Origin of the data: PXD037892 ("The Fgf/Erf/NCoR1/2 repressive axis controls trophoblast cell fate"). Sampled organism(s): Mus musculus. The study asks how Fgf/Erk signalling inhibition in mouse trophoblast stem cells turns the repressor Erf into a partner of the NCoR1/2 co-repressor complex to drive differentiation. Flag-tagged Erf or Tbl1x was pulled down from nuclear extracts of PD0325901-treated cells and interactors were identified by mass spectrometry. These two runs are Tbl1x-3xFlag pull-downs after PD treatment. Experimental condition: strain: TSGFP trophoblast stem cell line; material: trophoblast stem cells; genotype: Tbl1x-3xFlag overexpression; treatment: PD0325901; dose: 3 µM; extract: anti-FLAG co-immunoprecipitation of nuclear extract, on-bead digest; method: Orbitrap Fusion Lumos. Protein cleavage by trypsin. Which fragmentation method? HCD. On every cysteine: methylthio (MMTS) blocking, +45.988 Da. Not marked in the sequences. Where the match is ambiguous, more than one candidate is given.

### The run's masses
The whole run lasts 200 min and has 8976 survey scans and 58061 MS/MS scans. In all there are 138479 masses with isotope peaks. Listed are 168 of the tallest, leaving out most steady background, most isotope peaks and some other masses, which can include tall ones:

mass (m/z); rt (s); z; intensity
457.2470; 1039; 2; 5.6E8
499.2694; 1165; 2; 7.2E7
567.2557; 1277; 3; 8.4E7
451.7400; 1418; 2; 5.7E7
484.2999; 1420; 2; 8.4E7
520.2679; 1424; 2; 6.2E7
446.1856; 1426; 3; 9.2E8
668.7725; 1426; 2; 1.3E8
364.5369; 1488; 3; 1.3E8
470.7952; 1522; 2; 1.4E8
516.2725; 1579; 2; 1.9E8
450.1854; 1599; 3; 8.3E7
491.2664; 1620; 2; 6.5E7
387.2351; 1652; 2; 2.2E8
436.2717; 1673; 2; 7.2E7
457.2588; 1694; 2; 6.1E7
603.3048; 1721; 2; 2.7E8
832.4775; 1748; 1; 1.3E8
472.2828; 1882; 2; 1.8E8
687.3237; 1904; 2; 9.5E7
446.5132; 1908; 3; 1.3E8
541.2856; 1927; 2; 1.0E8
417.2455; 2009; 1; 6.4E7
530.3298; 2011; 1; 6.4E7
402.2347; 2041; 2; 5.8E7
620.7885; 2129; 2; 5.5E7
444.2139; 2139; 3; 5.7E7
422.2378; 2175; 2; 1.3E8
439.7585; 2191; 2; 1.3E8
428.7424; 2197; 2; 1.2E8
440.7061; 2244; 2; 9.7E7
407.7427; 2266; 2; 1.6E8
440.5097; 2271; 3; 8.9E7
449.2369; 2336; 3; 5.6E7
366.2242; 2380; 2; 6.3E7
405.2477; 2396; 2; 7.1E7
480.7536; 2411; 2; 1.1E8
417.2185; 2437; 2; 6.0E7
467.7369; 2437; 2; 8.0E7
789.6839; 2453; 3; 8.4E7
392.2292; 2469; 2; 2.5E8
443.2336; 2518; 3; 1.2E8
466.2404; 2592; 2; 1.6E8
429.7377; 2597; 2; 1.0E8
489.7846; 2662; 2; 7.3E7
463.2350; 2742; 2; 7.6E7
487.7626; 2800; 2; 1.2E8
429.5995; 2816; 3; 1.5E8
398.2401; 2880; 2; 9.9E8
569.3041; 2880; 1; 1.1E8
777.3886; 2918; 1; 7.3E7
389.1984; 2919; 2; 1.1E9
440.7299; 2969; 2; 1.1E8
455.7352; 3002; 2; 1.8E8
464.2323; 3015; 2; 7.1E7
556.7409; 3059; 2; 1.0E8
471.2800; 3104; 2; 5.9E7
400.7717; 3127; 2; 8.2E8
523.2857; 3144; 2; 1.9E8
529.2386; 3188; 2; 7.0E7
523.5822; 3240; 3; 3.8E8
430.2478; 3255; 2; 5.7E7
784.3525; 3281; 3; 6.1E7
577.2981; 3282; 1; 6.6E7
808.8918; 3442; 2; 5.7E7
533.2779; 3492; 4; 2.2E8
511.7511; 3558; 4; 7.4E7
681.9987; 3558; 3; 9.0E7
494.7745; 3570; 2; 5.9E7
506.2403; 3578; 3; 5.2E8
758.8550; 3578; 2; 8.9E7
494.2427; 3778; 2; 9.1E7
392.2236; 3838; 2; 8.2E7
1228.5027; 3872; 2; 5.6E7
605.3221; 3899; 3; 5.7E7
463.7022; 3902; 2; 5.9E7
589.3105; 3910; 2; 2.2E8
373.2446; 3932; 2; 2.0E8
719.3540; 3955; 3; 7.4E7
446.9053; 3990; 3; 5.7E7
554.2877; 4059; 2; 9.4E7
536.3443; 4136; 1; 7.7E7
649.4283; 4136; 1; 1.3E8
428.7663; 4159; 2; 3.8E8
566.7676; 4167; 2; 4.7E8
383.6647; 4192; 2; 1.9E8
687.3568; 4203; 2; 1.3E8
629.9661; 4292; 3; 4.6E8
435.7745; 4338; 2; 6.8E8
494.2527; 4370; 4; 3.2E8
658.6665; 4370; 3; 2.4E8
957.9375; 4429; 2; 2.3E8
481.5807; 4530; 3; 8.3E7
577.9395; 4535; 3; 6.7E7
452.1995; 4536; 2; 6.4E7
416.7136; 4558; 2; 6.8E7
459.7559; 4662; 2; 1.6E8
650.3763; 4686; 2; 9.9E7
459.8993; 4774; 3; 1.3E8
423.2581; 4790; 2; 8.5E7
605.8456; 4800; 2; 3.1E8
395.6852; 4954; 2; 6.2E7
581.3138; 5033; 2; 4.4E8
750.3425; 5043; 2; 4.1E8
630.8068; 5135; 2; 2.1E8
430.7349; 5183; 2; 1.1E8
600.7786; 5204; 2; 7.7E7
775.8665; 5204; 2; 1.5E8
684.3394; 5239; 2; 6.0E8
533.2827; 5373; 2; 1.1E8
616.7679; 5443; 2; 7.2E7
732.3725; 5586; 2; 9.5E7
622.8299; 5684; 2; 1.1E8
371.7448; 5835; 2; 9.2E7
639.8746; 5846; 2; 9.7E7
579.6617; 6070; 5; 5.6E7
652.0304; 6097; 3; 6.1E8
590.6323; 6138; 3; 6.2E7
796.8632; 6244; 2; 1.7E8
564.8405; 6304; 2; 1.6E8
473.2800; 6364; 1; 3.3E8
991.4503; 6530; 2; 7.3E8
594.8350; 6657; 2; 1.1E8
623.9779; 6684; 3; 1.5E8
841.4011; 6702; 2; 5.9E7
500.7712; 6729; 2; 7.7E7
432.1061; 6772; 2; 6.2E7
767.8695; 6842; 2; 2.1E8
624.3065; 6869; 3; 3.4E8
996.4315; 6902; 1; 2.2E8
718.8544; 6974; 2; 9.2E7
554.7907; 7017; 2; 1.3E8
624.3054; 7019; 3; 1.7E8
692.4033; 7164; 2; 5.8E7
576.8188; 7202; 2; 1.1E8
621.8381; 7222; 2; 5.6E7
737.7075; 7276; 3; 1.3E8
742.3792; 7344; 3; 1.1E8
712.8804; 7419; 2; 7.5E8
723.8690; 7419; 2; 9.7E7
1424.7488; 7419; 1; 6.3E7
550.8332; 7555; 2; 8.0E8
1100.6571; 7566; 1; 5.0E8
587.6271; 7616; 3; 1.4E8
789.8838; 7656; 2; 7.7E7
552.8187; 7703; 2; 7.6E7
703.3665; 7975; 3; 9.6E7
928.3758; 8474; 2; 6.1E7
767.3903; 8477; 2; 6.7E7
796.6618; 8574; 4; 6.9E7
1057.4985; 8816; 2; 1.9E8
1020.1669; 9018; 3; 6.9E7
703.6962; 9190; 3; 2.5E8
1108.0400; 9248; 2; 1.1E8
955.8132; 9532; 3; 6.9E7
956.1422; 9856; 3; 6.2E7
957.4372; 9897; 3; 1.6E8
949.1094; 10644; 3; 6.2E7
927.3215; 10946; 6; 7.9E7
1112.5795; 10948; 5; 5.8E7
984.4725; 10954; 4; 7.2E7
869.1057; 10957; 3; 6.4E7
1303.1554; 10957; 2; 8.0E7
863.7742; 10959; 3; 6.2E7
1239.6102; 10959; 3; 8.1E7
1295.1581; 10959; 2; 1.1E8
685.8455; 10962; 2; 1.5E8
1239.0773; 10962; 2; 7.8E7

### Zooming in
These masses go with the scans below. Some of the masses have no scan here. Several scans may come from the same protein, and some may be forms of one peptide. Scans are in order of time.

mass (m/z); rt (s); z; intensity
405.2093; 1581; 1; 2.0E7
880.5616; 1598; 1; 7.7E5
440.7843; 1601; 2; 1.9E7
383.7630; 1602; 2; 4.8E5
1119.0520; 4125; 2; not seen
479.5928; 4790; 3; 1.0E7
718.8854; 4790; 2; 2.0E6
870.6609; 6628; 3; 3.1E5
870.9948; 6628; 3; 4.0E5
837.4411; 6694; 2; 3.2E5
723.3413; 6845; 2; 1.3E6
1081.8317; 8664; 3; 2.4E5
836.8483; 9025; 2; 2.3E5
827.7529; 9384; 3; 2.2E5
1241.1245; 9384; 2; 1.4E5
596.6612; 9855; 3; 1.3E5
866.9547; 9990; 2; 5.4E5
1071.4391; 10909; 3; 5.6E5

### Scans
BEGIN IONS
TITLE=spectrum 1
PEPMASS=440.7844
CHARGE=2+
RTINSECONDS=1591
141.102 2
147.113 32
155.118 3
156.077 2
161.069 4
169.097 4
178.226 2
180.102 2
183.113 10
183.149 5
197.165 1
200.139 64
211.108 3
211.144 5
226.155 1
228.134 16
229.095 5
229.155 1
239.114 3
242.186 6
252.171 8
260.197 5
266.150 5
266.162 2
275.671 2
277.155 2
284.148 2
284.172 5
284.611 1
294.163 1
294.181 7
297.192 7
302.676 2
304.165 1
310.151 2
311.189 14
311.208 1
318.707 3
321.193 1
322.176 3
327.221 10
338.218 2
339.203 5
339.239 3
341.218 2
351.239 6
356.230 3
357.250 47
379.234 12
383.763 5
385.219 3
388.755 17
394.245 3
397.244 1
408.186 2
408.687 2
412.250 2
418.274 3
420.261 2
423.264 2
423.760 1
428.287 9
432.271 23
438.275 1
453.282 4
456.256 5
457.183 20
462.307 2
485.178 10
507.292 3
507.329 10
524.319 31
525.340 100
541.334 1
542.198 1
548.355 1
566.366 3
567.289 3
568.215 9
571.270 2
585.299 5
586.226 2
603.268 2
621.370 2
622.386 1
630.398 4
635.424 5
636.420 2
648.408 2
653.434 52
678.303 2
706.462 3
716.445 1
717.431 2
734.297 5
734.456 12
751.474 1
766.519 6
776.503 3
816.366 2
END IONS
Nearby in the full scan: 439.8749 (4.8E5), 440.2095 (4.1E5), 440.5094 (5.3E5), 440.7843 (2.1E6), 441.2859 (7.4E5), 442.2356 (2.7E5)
Plausible peptides:
1. NLKPAPIK (99%)
From: Pregnancy zone protein (Pzp, Q61838)
Fragment ions: 525.340 [y5] | 200.139 [a2] | 653.434 [y6] | 357.250 [y3] | 147.113 [y1] | 524.319 [b5] | 432.271 [precursor-NH3^2+] | 228.134 [b2] | 311.189 [b6^2+] | 379.234 [internal PAPI] | 734.456 [b7] | 327.221 [y6^2+] | 428.287 [y4] | 297.192 [internal KPA] | 242.186 [y2-H2O] | 766.519 [y7] | 211.144 [internal PI] | 260.197 [y2] | 266.150 [internal PAP] | 183.149 [internal PI-CO] | 383.763 [y7^2+] | 339.203 [b3-NH3] | 453.282 [b4] | 169.097 [internal PA] | 318.707 [y6-NH3^2+] | 339.239 [y3-H2O] | 394.245 [internal KPAP] | 507.292 [b5-NH3] | 356.230 [b3] | 706.462 [a7] | 211.108 [b2-NH3] | 717.431 [b7-NH3] | 621.370 [b6] | 302.676 [b6-NH3^2+] | 338.218 [b3-H2O] | 141.102 [internal PA-CO] | 716.445 [b7-H2O] | 226.155 [internal KP]

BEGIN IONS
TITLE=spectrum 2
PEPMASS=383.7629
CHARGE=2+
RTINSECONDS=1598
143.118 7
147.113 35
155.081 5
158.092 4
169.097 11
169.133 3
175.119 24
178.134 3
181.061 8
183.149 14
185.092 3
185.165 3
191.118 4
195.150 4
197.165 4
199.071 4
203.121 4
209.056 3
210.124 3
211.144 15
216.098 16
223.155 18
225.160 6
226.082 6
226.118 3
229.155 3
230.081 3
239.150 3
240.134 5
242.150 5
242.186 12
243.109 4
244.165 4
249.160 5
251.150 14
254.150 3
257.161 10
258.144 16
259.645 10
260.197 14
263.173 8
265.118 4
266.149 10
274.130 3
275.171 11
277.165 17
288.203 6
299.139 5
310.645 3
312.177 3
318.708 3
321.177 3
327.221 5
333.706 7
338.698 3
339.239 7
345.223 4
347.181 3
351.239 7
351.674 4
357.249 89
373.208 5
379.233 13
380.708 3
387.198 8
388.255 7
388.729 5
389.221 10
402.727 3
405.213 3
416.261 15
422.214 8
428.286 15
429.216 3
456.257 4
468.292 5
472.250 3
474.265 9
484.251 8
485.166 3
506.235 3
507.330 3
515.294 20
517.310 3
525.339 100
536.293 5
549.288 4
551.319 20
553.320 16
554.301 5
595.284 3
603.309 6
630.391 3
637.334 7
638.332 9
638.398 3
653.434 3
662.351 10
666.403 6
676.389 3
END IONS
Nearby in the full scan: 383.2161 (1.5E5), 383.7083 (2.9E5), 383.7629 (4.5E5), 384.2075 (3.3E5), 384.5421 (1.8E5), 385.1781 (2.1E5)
Against scan 1, the neutral mass is about 114.04 Da lighter. The two peak together, so the shorter may have broken off the longer in the ion source. Shared peaks include scan 1's y1, y2, y3, y4, y5, y6 and y6^2+. Moved by the same mass: that scan's b3 to 242.186 (b2 here), b4 to 339.239 (b3 here), b6 to 507.330 (b5 here).
Plausible peptides:
1. LKPAPIK (98%)
From: Pregnancy zone protein (Pzp, Q61838)
Fragment ions: 525.339 [y5] | 357.249 [y3] | 147.113 [y1] | 428.286 [y4] | 260.197 [y2] | 379.233 [internal PAPI] | 242.186 [b2] | 266.149 [internal PAP] | 263.173 [y5^2+] | 339.239 [b3] | 225.160 [b2-NH3] | 327.221 [y6^2+] | 653.434 [y6] | 318.708 [y6-NH3^2+] | 507.330 [b5]

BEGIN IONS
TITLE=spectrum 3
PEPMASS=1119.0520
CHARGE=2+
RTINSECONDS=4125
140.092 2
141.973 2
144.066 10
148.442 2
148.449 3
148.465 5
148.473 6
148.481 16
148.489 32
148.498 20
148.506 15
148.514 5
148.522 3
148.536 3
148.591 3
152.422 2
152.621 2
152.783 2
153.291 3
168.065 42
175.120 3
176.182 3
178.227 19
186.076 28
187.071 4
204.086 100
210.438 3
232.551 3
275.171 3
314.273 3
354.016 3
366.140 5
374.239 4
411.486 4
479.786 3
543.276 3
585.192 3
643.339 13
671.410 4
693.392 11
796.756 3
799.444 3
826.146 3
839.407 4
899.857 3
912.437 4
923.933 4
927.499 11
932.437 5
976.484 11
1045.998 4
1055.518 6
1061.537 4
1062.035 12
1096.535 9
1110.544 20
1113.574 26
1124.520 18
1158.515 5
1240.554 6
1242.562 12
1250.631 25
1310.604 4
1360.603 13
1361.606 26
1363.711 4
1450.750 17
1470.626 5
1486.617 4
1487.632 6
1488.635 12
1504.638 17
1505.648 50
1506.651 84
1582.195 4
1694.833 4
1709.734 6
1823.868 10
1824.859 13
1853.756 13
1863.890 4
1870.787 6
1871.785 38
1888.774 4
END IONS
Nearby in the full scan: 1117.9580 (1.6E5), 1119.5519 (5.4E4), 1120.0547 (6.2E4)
Plausible peptides:
1. DAVKEEDSLHWQRPGDVQK (99%)
From: Pregnancy zone protein (Pzp, Q61838)
Fragment ions: 1113.574 [y9] | 1250.631 [y10] | 1110.544 [precursor-NH3^2+] | 1124.520 [b10] | 1450.750 [y12] | 643.339 [y6] | 1824.859 [y15 M+1] | 927.499 [y8] | 976.484 [y16^2+] | 1823.868 [y15] | 932.437 [b16^2+] | 1694.833 [y14] | 1310.604 [b11] | 1045.998 [b18^2+] | 1061.537 [y18^2+] | 1363.711 [y11] | 1863.890 [b16] | 374.239 [y3] | 912.437 [y15^2+] | 923.933 [b16-NH3^2+] | 839.407 [y14-NH3^2+] | 187.071 [b2] | 799.444 [y7] | 543.276 [b5] | 275.171 [y2]

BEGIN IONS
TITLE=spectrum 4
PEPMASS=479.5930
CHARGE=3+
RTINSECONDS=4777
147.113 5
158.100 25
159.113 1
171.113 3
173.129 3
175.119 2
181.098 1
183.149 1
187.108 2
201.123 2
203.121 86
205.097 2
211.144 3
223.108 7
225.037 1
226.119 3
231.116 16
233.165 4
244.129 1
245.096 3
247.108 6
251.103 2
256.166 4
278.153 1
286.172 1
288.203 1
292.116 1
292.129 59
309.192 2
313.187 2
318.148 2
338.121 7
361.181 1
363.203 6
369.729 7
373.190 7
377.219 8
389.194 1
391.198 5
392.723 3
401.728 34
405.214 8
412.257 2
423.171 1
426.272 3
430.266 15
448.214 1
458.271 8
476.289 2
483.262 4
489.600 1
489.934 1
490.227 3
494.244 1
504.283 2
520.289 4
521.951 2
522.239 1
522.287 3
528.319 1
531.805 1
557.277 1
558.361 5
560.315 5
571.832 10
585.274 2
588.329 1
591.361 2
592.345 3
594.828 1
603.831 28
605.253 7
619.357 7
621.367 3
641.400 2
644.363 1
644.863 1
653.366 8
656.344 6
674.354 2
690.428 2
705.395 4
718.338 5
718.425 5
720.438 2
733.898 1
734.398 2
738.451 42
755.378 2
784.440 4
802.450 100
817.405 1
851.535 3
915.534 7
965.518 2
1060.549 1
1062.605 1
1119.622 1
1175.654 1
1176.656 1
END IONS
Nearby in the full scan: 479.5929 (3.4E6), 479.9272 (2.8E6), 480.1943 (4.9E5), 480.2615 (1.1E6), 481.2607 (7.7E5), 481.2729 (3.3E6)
Plausible peptides:
1. MVSGFIPM(ox)KPSVK (99%)
From: Pregnancy zone protein (Pzp, Q61838)
Fragment ions: 802.450 [y7] | 203.121 [a2] | 292.129 [internal SGF] | 738.451 [y7-CH4SO] | 401.728 [y7^2+] | 603.831 [y11^2+] | 231.116 [b2] | 430.266 [y4] | 571.832 [y11-CH4SO^2+] | 405.214 [internal SGFI] | 653.366 [y12^2+] | 458.271 [y8^2+] | 373.190 [internal PM(ox)K] | 369.729 [y7-CH4SO^2+] | 915.534 [y8] | 656.344 [internal PM(ox)KPSV] | 558.361 [y5] | 560.315 [y10^2+] | 147.113 [y1] | 391.198 [internal VSGF] | 784.440 [y7-H2O] | 705.395 [y6] | 245.096 [internal PM(ox)] | 392.723 [y7-H2O^2+] | 211.144 [internal IP] | 621.367 [y12-CH4SO^2+] | 851.535 [y8-CH4SO] | 226.119 [internal VSG-H2O] | 426.272 [y8-CH4SO^2+] | 205.097 [internal GF] | 187.108 [internal VS] | 313.187 [internal KPS] | 641.400 [y6-CH4SO] | 318.148 [b3] | 412.257 [y4-H2O] | 494.244 [a5] | 531.805 [y9^2+] | 522.239 [b5] | 183.149 [internal IP-CO] | 1119.622 [y10] | 159.113 [internal VS-CO] | 644.863 [y12-H2O^2+ M+1] | 644.363 [y12-H2O^2+] | 244.129 [internal VSG] | 528.319 [y10-CH4SO^2+] | 594.828 [y11-H2O^2+] | 557.277 [internal PM(ox)KPS] | 1062.605 [y9]
Probably mixed in: RVTYVVLDEADR (3+, m/z 479.26): 175.119 [y1] | 361.181 [y3] | 490.227 [y4] | 520.289 [b4] | 605.253 [y5] | 619.357 [b5] | 718.338 [y6] | 718.425 [b6] | 817.405 [y7]

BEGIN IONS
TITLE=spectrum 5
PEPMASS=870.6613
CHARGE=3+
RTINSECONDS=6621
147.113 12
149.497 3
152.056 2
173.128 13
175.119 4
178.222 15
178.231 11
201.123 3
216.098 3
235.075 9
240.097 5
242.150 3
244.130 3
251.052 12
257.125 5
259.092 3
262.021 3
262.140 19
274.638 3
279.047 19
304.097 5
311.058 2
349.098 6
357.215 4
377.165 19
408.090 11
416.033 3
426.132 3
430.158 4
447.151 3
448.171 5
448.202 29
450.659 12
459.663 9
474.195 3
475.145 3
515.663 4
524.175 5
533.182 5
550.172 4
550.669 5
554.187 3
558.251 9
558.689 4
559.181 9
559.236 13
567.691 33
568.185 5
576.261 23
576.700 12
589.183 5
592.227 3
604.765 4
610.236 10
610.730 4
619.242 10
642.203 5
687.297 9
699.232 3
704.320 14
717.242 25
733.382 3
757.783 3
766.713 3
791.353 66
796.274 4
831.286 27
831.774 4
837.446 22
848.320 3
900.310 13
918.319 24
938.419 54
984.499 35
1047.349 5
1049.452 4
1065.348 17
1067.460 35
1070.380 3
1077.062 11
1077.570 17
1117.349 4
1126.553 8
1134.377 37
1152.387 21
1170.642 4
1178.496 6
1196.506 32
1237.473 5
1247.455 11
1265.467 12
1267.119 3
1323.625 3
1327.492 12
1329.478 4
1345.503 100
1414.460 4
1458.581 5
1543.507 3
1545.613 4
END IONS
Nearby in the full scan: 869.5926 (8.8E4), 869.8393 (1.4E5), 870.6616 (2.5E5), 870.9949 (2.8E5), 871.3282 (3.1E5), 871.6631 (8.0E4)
Plausible peptides:
1. STCHNQNSM(ox)SICEEFSQQADDK (99%)
From: Pregnancy zone protein (Pzp, Q61838)
Fragment ions: 1345.503 [y11] | 791.353 [y7] | 938.419 [y8] | 1134.377 [b10-H2O] | 1067.460 [y9] | 567.691 [b10-H2O^2+] | 1196.506 [y10] | 448.202 [y4] | 831.286 [b7] | 717.242 [b6] | 918.319 [b8] | 576.261 [y5] | 1152.387 [b10] | 262.140 [y2] | 279.047 [internal CE] | 377.165 [y3] | 1065.348 [b9] | 704.320 [y6] | 900.310 [b8-H2O] | 559.236 [y5-NH3] | 173.128 [internal SI-CO] | 1327.492 [y11-H2O] | 147.113 [y1] | 450.659 [b8-H2O^2+] | 1265.467 [b11] | 251.052 [internal TC] | 576.700 [b10^2+] | 408.090 [internal CEE] | 1247.455 [b11-H2O] | 459.663 [b8^2+] | 687.297 [y6-NH3] | 235.075 [internal SM(ox)] | 558.251 [y5-H2O] | 1178.496 [y10-H2O] | 568.185 [b10-NH3^2+] | 257.125 [internal QQ] | 533.182 [b9^2+] | 524.175 [b9-H2O^2+] | 1237.473 [a11] | 1047.349 [b9-H2O] | 1458.581 [y12] | 589.183 [b5] | 1049.452 [y9-H2O] | 1545.613 [y13] | 430.158 [internal QADD] | 1414.460 [b12] | 1543.507 [b13] | 475.145 [b4] | 244.130 [y2-H2O] | 699.232 [b6-H2O] | 216.098 [internal SQ] | 201.123 [internal SI] | 259.092 [internal EE]

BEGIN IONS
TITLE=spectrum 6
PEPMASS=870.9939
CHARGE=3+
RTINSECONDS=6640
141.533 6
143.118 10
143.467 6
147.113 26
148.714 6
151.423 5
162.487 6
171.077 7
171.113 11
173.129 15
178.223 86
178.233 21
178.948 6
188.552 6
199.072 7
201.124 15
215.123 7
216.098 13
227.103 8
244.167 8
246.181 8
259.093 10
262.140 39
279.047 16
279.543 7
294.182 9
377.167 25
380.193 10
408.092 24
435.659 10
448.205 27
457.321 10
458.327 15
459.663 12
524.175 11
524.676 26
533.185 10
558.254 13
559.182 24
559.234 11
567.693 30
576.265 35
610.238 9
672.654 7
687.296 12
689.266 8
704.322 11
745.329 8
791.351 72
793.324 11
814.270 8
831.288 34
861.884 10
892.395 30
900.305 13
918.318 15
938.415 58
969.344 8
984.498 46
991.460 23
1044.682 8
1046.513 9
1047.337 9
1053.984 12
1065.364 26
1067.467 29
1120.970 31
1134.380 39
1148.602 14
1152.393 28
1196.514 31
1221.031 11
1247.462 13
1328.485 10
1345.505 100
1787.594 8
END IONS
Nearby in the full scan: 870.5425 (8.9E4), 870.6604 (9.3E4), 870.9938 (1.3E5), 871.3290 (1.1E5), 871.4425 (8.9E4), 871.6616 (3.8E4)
Plausible peptides:
1. STCHNQNSM(ox)SICEEFSQQADDK with an M+1 precursor (99%)
From: Pregnancy zone protein (Pzp, Q61838)
Fragment ions: 1345.505 [y11] | 791.351 [y7] | 938.415 [y8] | 1134.380 [b10-H2O] | 262.140 [y2] | 576.265 [y5] | 831.288 [b7] | 1196.514 [y10] | 567.693 [b10-H2O^2+] | 1067.467 [y9] | 1152.393 [b10] | 448.205 [y4] | 1065.364 [b9] | 524.676 [b9-NH3^2+] | 147.113 [y1] | 377.167 [y3] | 408.092 [internal CEE] | 279.047 [internal CE] | 918.318 [b8] | 173.129 [internal SI-CO] | 201.124 [internal SI] | 558.254 [y5-H2O] | 1247.462 [b11-H2O] | 900.305 [b8-H2O] | 216.098 [internal SQ] | 687.296 [y6-NH3] | 459.663 [b8^2+] | 559.234 [y5-NH3] | 704.322 [y6] | 524.175 [b9-H2O^2+] | 533.185 [b9^2+] | 1328.485 [y11-NH3] | 259.093 [internal EE] | 1047.337 [b9-H2O] | 814.270 [b7-NH3] | 171.077 [b2-H2O]

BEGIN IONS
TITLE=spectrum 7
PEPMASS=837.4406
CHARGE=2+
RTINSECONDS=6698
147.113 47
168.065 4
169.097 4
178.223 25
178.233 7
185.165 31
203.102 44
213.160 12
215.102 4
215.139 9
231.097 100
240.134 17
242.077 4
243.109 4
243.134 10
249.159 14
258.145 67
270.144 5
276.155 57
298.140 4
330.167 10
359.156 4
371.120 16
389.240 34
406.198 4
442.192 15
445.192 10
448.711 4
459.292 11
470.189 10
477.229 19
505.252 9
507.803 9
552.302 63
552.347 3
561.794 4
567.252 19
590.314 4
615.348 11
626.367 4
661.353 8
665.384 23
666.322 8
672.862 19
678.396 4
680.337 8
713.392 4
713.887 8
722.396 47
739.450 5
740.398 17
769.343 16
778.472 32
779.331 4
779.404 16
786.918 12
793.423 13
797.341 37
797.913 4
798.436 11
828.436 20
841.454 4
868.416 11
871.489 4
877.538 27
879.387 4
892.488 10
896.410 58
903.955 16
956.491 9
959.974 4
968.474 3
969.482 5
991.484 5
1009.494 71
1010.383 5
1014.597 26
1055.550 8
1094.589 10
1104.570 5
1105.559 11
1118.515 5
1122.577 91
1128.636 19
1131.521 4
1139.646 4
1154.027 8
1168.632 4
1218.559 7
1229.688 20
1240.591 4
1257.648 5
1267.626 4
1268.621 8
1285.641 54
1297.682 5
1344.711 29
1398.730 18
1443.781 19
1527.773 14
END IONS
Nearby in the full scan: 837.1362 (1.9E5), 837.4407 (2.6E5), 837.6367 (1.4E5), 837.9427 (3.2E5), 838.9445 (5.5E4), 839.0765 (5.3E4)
Plausible peptides:
1. TEVN(deam)TNHVLIYIEK (99%)
From: Pregnancy zone protein (Pzp, Q61838)
Fragment ions: 231.097 [b2] | 1122.577 [b10] | 1009.494 [b9] | 258.145 [y2-H2O] | 552.302 [y4] | 896.410 [b8] | 276.155 [y2] | 1285.641 [b11] | 722.396 [y12^2+] | 147.113 [y1] | 203.102 [a2] | 797.341 [b7] | 389.240 [y3] | 778.472 [y6] | 185.165 [internal VL-CO] | 1344.711 [y11] | 877.538 [y7] | 1014.597 [y8] | 665.384 [y5] | 1229.688 [y10] | 828.436 [precursor-H2O^2+] | 672.862 [y11^2+] | 1128.636 [y9] | 1443.781 [y12] | 1398.730 [b12] | 769.343 [a7] | 1527.773 [b13] | 786.918 [y13^2+] | 213.160 [internal VL] | 1105.559 [b10-NH3] | 868.416 [a8] | 615.348 [y10^2+] | 330.167 [b3] | 1094.589 [a10] | 243.134 [internal IE] | 445.192 [b4] | 505.252 [b9^2+] | 215.139 [internal IE-CO] | 507.803 [y8^2+] | 1268.621 [b11-NH3] | 713.887 [y12-NH3^2+] | 991.484 [b9-H2O] | 1257.648 [a11] | 1104.570 [b10-H2O] | 713.392 [y12-H2O^2+] | 779.331 [b7-H2O] | 406.198 [internal YIE] | 448.711 [b8^2+] | 561.794 [b10^2+] | 879.387 [b8-NH3] | 215.102 [internal VN(deam)] | 1267.626 [b11-H2O]

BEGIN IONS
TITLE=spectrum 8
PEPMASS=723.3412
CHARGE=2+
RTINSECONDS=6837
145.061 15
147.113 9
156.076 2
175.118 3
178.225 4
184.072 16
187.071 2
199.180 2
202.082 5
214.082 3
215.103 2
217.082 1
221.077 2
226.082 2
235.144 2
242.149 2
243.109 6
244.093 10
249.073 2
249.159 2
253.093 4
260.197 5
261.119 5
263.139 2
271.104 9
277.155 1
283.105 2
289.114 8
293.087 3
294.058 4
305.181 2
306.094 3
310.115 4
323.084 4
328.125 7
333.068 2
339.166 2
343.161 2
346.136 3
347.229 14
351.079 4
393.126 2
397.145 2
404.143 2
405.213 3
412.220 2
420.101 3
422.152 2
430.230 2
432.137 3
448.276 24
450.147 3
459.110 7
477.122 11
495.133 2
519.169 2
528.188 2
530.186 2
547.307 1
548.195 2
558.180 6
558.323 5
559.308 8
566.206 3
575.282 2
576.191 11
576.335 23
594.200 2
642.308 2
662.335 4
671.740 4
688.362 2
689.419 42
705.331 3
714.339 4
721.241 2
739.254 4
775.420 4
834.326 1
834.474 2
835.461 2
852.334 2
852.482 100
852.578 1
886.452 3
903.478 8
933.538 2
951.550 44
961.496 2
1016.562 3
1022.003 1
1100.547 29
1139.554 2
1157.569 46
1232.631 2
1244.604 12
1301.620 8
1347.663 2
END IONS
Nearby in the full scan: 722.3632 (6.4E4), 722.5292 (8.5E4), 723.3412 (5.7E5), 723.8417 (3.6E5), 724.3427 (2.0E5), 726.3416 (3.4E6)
Plausible peptides:
1. GSGSGCVYLQTSLK (99%)
From: Pregnancy zone protein (Pzp, Q61838)
Fragment ions: 852.482 [y7] | 1157.569 [y10] | 951.550 [y8] | 689.419 [y6] | 1100.547 [y9] | 448.276 [y4] | 576.335 [y5] | 184.072 [b3-H2O] | 145.061 [b2] | 347.229 [y3] | 1244.604 [y11] | 576.191 [b7-H2O] | 477.122 [b6-H2O] | 147.113 [y1] | 271.104 [b4-H2O] | 289.114 [b4] | 1301.620 [y12] | 559.308 [y5-NH3] | 328.125 [b5-H2O] | 202.082 [b3] | 260.197 [y2] | 558.323 [y5-H2O] | 261.119 [a4] | 294.058 [internal SGC] | 739.254 [b8-H2O] | 714.339 [precursor-H2O^2+] | 351.079 [internal GSGC] | 566.206 [a7] | 346.136 [b5] | 306.094 [internal GCV] | 405.213 [internal YLQ] | 594.200 [b7] | 393.126 [internal SGCV] | 235.144 [internal VY-CO] | 263.139 [internal VY] | 221.077 [internal CV-CO] | 834.474 [y7-H2O] | 852.334 [b9-H2O] | 495.133 [b6] | 249.159 [internal YL-CO] | 242.149 [internal LQ] | 642.308 [y12-H2O^2+] | 430.230 [internal LQTS] | 1139.554 [y10-H2O] | 933.538 [y8-H2O] | 835.461 [y7-NH3] | 249.073 [internal CV] | 277.155 [internal YL]

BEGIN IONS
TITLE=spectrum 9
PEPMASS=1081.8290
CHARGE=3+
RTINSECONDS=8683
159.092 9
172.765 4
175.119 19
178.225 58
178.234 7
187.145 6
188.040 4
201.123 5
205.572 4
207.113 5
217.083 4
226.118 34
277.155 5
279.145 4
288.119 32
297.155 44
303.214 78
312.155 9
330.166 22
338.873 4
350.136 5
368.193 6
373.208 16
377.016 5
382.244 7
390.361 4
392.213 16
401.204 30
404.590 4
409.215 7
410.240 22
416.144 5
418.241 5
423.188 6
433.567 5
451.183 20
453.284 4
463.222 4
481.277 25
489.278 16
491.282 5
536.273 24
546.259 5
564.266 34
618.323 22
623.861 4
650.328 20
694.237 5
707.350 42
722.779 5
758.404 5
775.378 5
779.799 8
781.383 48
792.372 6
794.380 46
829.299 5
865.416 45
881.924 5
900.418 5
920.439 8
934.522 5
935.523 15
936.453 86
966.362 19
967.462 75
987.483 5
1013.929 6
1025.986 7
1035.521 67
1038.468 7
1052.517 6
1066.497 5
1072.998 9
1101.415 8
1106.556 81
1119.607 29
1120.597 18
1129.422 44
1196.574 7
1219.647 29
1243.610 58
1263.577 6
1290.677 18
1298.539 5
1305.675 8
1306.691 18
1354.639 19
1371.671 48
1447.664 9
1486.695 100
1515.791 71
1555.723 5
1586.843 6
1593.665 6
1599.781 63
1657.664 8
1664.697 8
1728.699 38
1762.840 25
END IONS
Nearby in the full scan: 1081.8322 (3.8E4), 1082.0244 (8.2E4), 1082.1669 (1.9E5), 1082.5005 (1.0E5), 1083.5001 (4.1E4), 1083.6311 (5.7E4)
Plausible peptides:
1. FCQEFQHYPAM(ox)GGVAPQALAVAASGPGSSFR (99%)
From: Pregnancy zone protein (Pzp, Q61838)
Fragment ions: 936.453 [y10] | 1106.556 [y12] | 1515.791 [y16] | 1035.521 [y11] | 794.380 [y8] | 865.416 [y9] | 297.155 [internal APQ] | 1129.422 [b8] | 707.350 [y7] | 1728.699 [b15] | 1219.647 [y13] | 481.277 [internal PQALA] | 410.240 [internal PQAL] | 650.328 [y6] | 966.362 [b7] | 175.119 [y1] | 1290.677 [y14] | 1657.664 [b14] | 1664.697 [b15-CH4SO] | 779.799 [b13^2+] | 409.215 [y3] | 1593.665 [b14-CH4SO] | 1586.843 [y17] | 368.193 [internal APQA] | 758.404 [y16^2+] | 722.779 [b11^2+] | 829.299 [b6]

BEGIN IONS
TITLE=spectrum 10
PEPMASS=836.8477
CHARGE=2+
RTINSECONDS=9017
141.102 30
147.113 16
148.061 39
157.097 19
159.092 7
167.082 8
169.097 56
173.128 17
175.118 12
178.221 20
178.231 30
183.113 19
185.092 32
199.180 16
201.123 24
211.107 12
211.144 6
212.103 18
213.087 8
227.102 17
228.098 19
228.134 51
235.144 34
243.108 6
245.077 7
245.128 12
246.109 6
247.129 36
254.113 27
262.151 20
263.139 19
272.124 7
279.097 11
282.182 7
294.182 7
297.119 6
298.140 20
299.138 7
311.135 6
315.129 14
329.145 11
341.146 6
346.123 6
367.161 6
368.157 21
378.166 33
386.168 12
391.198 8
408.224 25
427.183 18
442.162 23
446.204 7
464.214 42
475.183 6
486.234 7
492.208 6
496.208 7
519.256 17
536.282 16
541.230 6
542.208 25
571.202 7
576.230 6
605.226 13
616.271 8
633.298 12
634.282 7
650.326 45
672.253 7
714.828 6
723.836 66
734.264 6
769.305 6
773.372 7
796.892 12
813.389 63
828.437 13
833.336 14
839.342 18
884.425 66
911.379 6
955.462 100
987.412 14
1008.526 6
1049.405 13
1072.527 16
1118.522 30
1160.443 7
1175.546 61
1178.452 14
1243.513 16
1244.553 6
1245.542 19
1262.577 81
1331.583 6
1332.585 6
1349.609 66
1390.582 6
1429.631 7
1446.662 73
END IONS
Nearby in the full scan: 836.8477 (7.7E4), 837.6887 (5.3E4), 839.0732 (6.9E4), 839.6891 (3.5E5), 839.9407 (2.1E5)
Plausible peptides:
1. VYDYYETDEFTVE (90%)
From: Pregnancy zone protein (Pzp, Q61838)
Fragment ions: 148.061 [y1] | 247.129 [y2] | 235.144 [a2] | 378.166 [b3] | 263.139 [b2] | 833.336 [b6] | 1178.452 [b9] | 1049.405 [b8] | 245.128 [b2-H2O] | 1160.443 [b9-H2O] | 541.230 [b4]

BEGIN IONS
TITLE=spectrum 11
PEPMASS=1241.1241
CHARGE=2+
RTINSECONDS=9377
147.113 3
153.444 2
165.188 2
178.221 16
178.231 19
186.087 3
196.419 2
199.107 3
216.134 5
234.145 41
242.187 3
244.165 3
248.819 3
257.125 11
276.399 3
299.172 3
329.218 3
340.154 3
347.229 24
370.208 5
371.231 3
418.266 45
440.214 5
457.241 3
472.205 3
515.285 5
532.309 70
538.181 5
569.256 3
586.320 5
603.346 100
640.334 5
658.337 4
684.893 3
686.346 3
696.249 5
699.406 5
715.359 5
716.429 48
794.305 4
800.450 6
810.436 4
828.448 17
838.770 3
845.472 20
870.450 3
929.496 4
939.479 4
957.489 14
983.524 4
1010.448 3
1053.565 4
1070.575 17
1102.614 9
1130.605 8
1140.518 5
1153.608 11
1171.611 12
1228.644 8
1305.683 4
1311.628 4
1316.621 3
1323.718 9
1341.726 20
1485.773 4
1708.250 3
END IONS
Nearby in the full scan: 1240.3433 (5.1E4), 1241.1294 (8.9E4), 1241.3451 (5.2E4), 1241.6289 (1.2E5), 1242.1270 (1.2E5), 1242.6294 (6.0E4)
Plausible peptides:
1. IKEEGTGIELTGIGSCEIANALSK with an M+2 precursor (99%)
From: Pregnancy zone protein (Pzp, Q61838)
Fragment ions: 603.346 [y6] | 532.309 [y5] | 716.429 [y7] | 418.266 [y4] | 234.145 [y2] | 347.229 [y3] | 845.472 [y8] | 1341.726 [b13] | 1070.575 [b10] | 828.448 [b8] | 957.489 [b9] | 1171.611 [b11] | 257.125 [internal ANA] | 1153.608 [b11-H2O] | 1323.718 [b13-H2O] | 1228.644 [b12] | 800.450 [a8] | 370.208 [internal IANA] | 699.406 [y7-NH3] | 515.285 [y5-NH3] | 216.134 [y2-H2O] | 715.359 [b7] | 586.320 [y6-NH3] | 640.334 [b6-H2O] | 939.479 [b9-H2O] | 929.496 [a9] | 658.337 [b6] | 810.436 [b8-H2O] | 1485.773 [b15] | 147.113 [y1] | 299.172 [internal IAN] | 186.087 [internal AN] | 242.187 [b2] | 371.231 [b3] | 329.218 [y3-H2O]

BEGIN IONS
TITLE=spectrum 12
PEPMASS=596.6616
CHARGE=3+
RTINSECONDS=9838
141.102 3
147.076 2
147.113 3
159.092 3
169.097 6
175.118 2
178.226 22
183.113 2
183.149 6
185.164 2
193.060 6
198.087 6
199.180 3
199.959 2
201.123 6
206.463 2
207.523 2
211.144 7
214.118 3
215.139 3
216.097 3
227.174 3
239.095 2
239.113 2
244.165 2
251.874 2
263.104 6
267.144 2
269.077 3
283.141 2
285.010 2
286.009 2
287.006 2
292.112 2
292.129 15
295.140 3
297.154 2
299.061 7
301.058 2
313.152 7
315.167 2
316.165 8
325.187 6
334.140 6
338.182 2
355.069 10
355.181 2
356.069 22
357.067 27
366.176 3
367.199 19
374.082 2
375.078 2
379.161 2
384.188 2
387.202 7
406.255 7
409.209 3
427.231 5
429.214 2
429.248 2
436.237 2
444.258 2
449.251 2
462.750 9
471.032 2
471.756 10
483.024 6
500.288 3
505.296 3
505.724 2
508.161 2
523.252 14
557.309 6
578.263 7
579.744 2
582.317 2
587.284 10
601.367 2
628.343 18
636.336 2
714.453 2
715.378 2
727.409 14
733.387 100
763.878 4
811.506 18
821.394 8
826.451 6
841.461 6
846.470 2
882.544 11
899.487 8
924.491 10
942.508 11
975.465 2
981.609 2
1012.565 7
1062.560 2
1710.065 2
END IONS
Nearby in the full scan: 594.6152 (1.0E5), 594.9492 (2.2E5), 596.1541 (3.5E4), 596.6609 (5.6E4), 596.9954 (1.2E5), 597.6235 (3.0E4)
Plausible peptides:
1. APFALQVNTLPLNFDK (99%)
From: Pregnancy zone protein (Pzp, Q61838)
Fragment ions: 733.387 [y6] | 367.199 [y6^2+] | 628.343 [b6] | 523.252 [y4] | 727.409 [b7] | 942.508 [b9] | 924.491 [b9-H2O] | 587.284 [internal PLNFD] | 316.165 [b3] | 387.202 [b4] | 841.461 [b8] | 169.097 [b2] | 325.187 [internal PLN] | 557.309 [internal PFALQ] | 141.102 [a2] | 500.288 [b5] | 147.113 [y1] | 409.209 [y3] | 636.336 [y5] | 429.248 [internal PFAL] | 846.470 [y7] | 315.167 [internal VNT] | 715.378 [y6-H2O] | 297.154 [internal VNT-H2O]

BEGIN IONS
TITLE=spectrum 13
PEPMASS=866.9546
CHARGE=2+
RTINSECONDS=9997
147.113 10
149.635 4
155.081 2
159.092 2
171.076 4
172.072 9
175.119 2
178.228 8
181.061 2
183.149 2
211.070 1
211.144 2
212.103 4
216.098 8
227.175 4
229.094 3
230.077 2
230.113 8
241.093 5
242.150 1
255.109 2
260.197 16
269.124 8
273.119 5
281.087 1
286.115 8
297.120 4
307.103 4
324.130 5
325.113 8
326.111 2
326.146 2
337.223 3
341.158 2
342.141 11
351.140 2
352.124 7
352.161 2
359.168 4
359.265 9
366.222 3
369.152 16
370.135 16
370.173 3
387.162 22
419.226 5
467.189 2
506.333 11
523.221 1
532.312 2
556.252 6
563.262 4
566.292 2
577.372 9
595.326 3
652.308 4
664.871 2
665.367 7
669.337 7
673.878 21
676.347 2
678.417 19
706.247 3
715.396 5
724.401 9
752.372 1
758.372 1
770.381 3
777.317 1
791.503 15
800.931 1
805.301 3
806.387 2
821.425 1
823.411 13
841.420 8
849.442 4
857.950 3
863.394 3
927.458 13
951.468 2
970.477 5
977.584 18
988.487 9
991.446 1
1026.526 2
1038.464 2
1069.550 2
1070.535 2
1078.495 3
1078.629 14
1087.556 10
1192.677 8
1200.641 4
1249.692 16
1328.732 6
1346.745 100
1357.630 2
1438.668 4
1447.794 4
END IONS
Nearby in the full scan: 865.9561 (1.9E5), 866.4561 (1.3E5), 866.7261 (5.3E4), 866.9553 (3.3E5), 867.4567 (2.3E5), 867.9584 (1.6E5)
Plausible peptides:
1. GGGNTPGNTWLTAFVLK (99%)
From: Pregnancy zone protein (Pzp, Q61838)
Fragment ions: 1346.745 [y12] | 387.162 [b5] | 673.878 [y12^2+] | 678.417 [y6] | 977.584 [y8] | 370.135 [b5-NH3] | 260.197 [y2] | 369.152 [b5-H2O] | 1249.692 [y11] | 791.503 [y7] | 1078.629 [y9] | 506.333 [y4] | 147.113 [y1] | 359.265 [y3] | 724.401 [y13^2+] | 172.072 [b3] | 577.372 [y5] | 216.098 [internal NT] | 286.115 [b4] | 269.124 [internal PGN] | 1192.677 [y10] | 669.337 [internal PGNTWL] | 665.367 [y12-NH3^2+] | 1328.732 [y12-H2O] | 556.252 [internal PGNTW] | 273.119 [internal GNT] | 419.226 [internal TAFV] | 715.396 [y13-H2O^2+] | 1447.794 [y13] | 359.168 [a5] | 370.173 [internal GNTP] | 857.950 [precursor-H2O^2+] | 229.094 [internal GGN] | 155.081 [internal PG] | 255.109 [internal GNT-H2O] | 664.871 [y12-H2O^2+] | 467.189 [b6-NH3] | 159.092 [imm W] | 1038.464 [b11-NH3] | 523.221 [b7-H2O] | 800.931 [y15-H2O^2+]

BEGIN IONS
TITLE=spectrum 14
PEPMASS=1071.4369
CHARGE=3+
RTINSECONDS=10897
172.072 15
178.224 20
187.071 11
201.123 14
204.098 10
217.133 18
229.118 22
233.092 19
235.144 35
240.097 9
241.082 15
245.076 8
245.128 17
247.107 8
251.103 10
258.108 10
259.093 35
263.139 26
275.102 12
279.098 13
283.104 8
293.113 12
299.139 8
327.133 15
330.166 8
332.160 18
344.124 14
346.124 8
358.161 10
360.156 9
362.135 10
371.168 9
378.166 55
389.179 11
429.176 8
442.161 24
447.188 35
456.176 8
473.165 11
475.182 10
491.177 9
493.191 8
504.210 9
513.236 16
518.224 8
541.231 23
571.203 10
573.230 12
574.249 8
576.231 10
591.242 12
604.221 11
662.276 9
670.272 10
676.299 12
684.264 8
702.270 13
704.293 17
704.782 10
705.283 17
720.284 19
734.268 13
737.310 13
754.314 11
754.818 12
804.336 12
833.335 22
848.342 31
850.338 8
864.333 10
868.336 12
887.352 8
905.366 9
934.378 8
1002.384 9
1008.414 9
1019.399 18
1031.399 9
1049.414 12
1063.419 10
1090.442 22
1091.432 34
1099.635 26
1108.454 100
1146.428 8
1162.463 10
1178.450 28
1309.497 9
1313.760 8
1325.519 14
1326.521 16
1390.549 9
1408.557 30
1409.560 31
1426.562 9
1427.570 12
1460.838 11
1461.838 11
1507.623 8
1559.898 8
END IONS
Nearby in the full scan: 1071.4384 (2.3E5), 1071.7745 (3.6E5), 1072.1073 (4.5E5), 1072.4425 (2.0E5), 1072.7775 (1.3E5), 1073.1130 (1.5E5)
Against scan 10, the neutral mass is about 1539.61 Da heavier. Shared peaks include scan 10's b2, b3, b4, b6, b8 and b9.
Plausible peptides:
1. VYDYYETDEFTVEEYSAPFSDGSEQGNA (99%)
From: Pregnancy zone protein (Pzp, Q61838)
Fragment ions: 1108.454 [y11] | 378.166 [b3] | 447.188 [internal PFSD] | 235.144 [a2] | 1091.432 [y11-NH3] | 1409.560 [b11-H2O M+1] | 1408.557 [b11-H2O] | 1178.450 [b9] | 263.139 [b2] | 442.161 [internal YDY] | 541.231 [b4] | 1090.442 [y11-H2O] | 833.335 [b6] | 332.160 [internal PFS] | 245.128 [b2-H2O] | 704.293 [b5] | 1326.521 [b10 M+1] | 513.236 [a4] | 1325.519 [b10] | 591.242 [internal PFSDGS] | 1049.414 [b8] | 1427.570 [b11 M+1] | 676.299 [a5] | 389.179 [y4] | 187.071 [y2-NH3] | 571.203 [internal DYYE] | 1162.463 [y12-NH3] | 358.161 [internal VEE] | 204.098 [y2] | 864.333 [y9] | 1031.399 [b8-H2O] | 371.168 [y4-H2O] | 662.276 [y7] | 1426.562 [b11] | 504.210 [internal PFSDG] | 360.156 [b3-H2O] | 429.176 [internal EQGN] | 934.378 [b7] | 346.124 [internal ETD] | 456.176 [internal YYE] | 518.224 [y5] | 1507.623 [b12-H2O] | 493.191 [internal TDEF] | 330.166 [internal TVE]

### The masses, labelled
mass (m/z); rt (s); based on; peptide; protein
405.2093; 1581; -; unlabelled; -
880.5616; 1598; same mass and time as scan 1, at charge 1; NLKPAPIK; Pzp
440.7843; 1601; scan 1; NLKPAPIK; Pzp
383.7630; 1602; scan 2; LKPAPIK; Pzp
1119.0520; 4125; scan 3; DAVKEEDSLHWQRPGDVQK; Pzp
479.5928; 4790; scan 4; MVSGFIPM(ox)KPSVK; Pzp
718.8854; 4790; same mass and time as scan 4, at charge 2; MVSGFIPM(ox)KPSVK; Pzp
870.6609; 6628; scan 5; STCHNQNSM(ox)SICEEFSQQADDK; Pzp
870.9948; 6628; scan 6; STCHNQNSM(ox)SICEEFSQQADDK with an M+1 precursor; Pzp
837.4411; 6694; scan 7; TEVN(deam)TNHVLIYIEK; Pzp
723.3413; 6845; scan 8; GSGSGCVYLQTSLK; Pzp
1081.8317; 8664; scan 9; FCQEFQHYPAM(ox)GGVAPQALAVAASGPGSSFR; Pzp
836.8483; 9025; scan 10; VYDYYETDEFTVE; Pzp
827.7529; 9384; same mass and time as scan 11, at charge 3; IKEEGTGIELTGIGSCEIANALSK with an M+2 precursor; Pzp
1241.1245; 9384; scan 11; IKEEGTGIELTGIGSCEIANALSK with an M+2 precursor; Pzp
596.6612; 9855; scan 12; APFALQVNTLPLNFDK; Pzp
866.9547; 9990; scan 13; GGGNTPGNTWLTAFVLK; Pzp
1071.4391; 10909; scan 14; VYDYYETDEFTVEEYSAPFSDGSEQGNA; Pzp

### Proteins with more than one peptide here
- Scans 1, 2, 3, 4, 5, 6, 7, 8, 9, 10, 11, 12, 13 and 14: 13 peptides of Pregnancy zone protein (Pzp, Q61838). These scans cover residues 275-296, 325-348, 688-718, 1044-1060, 1185-1203, 1334-1347, 1358-1373, 1404-1416, 1427-1440 and 1460-1495 of its 1495 residues.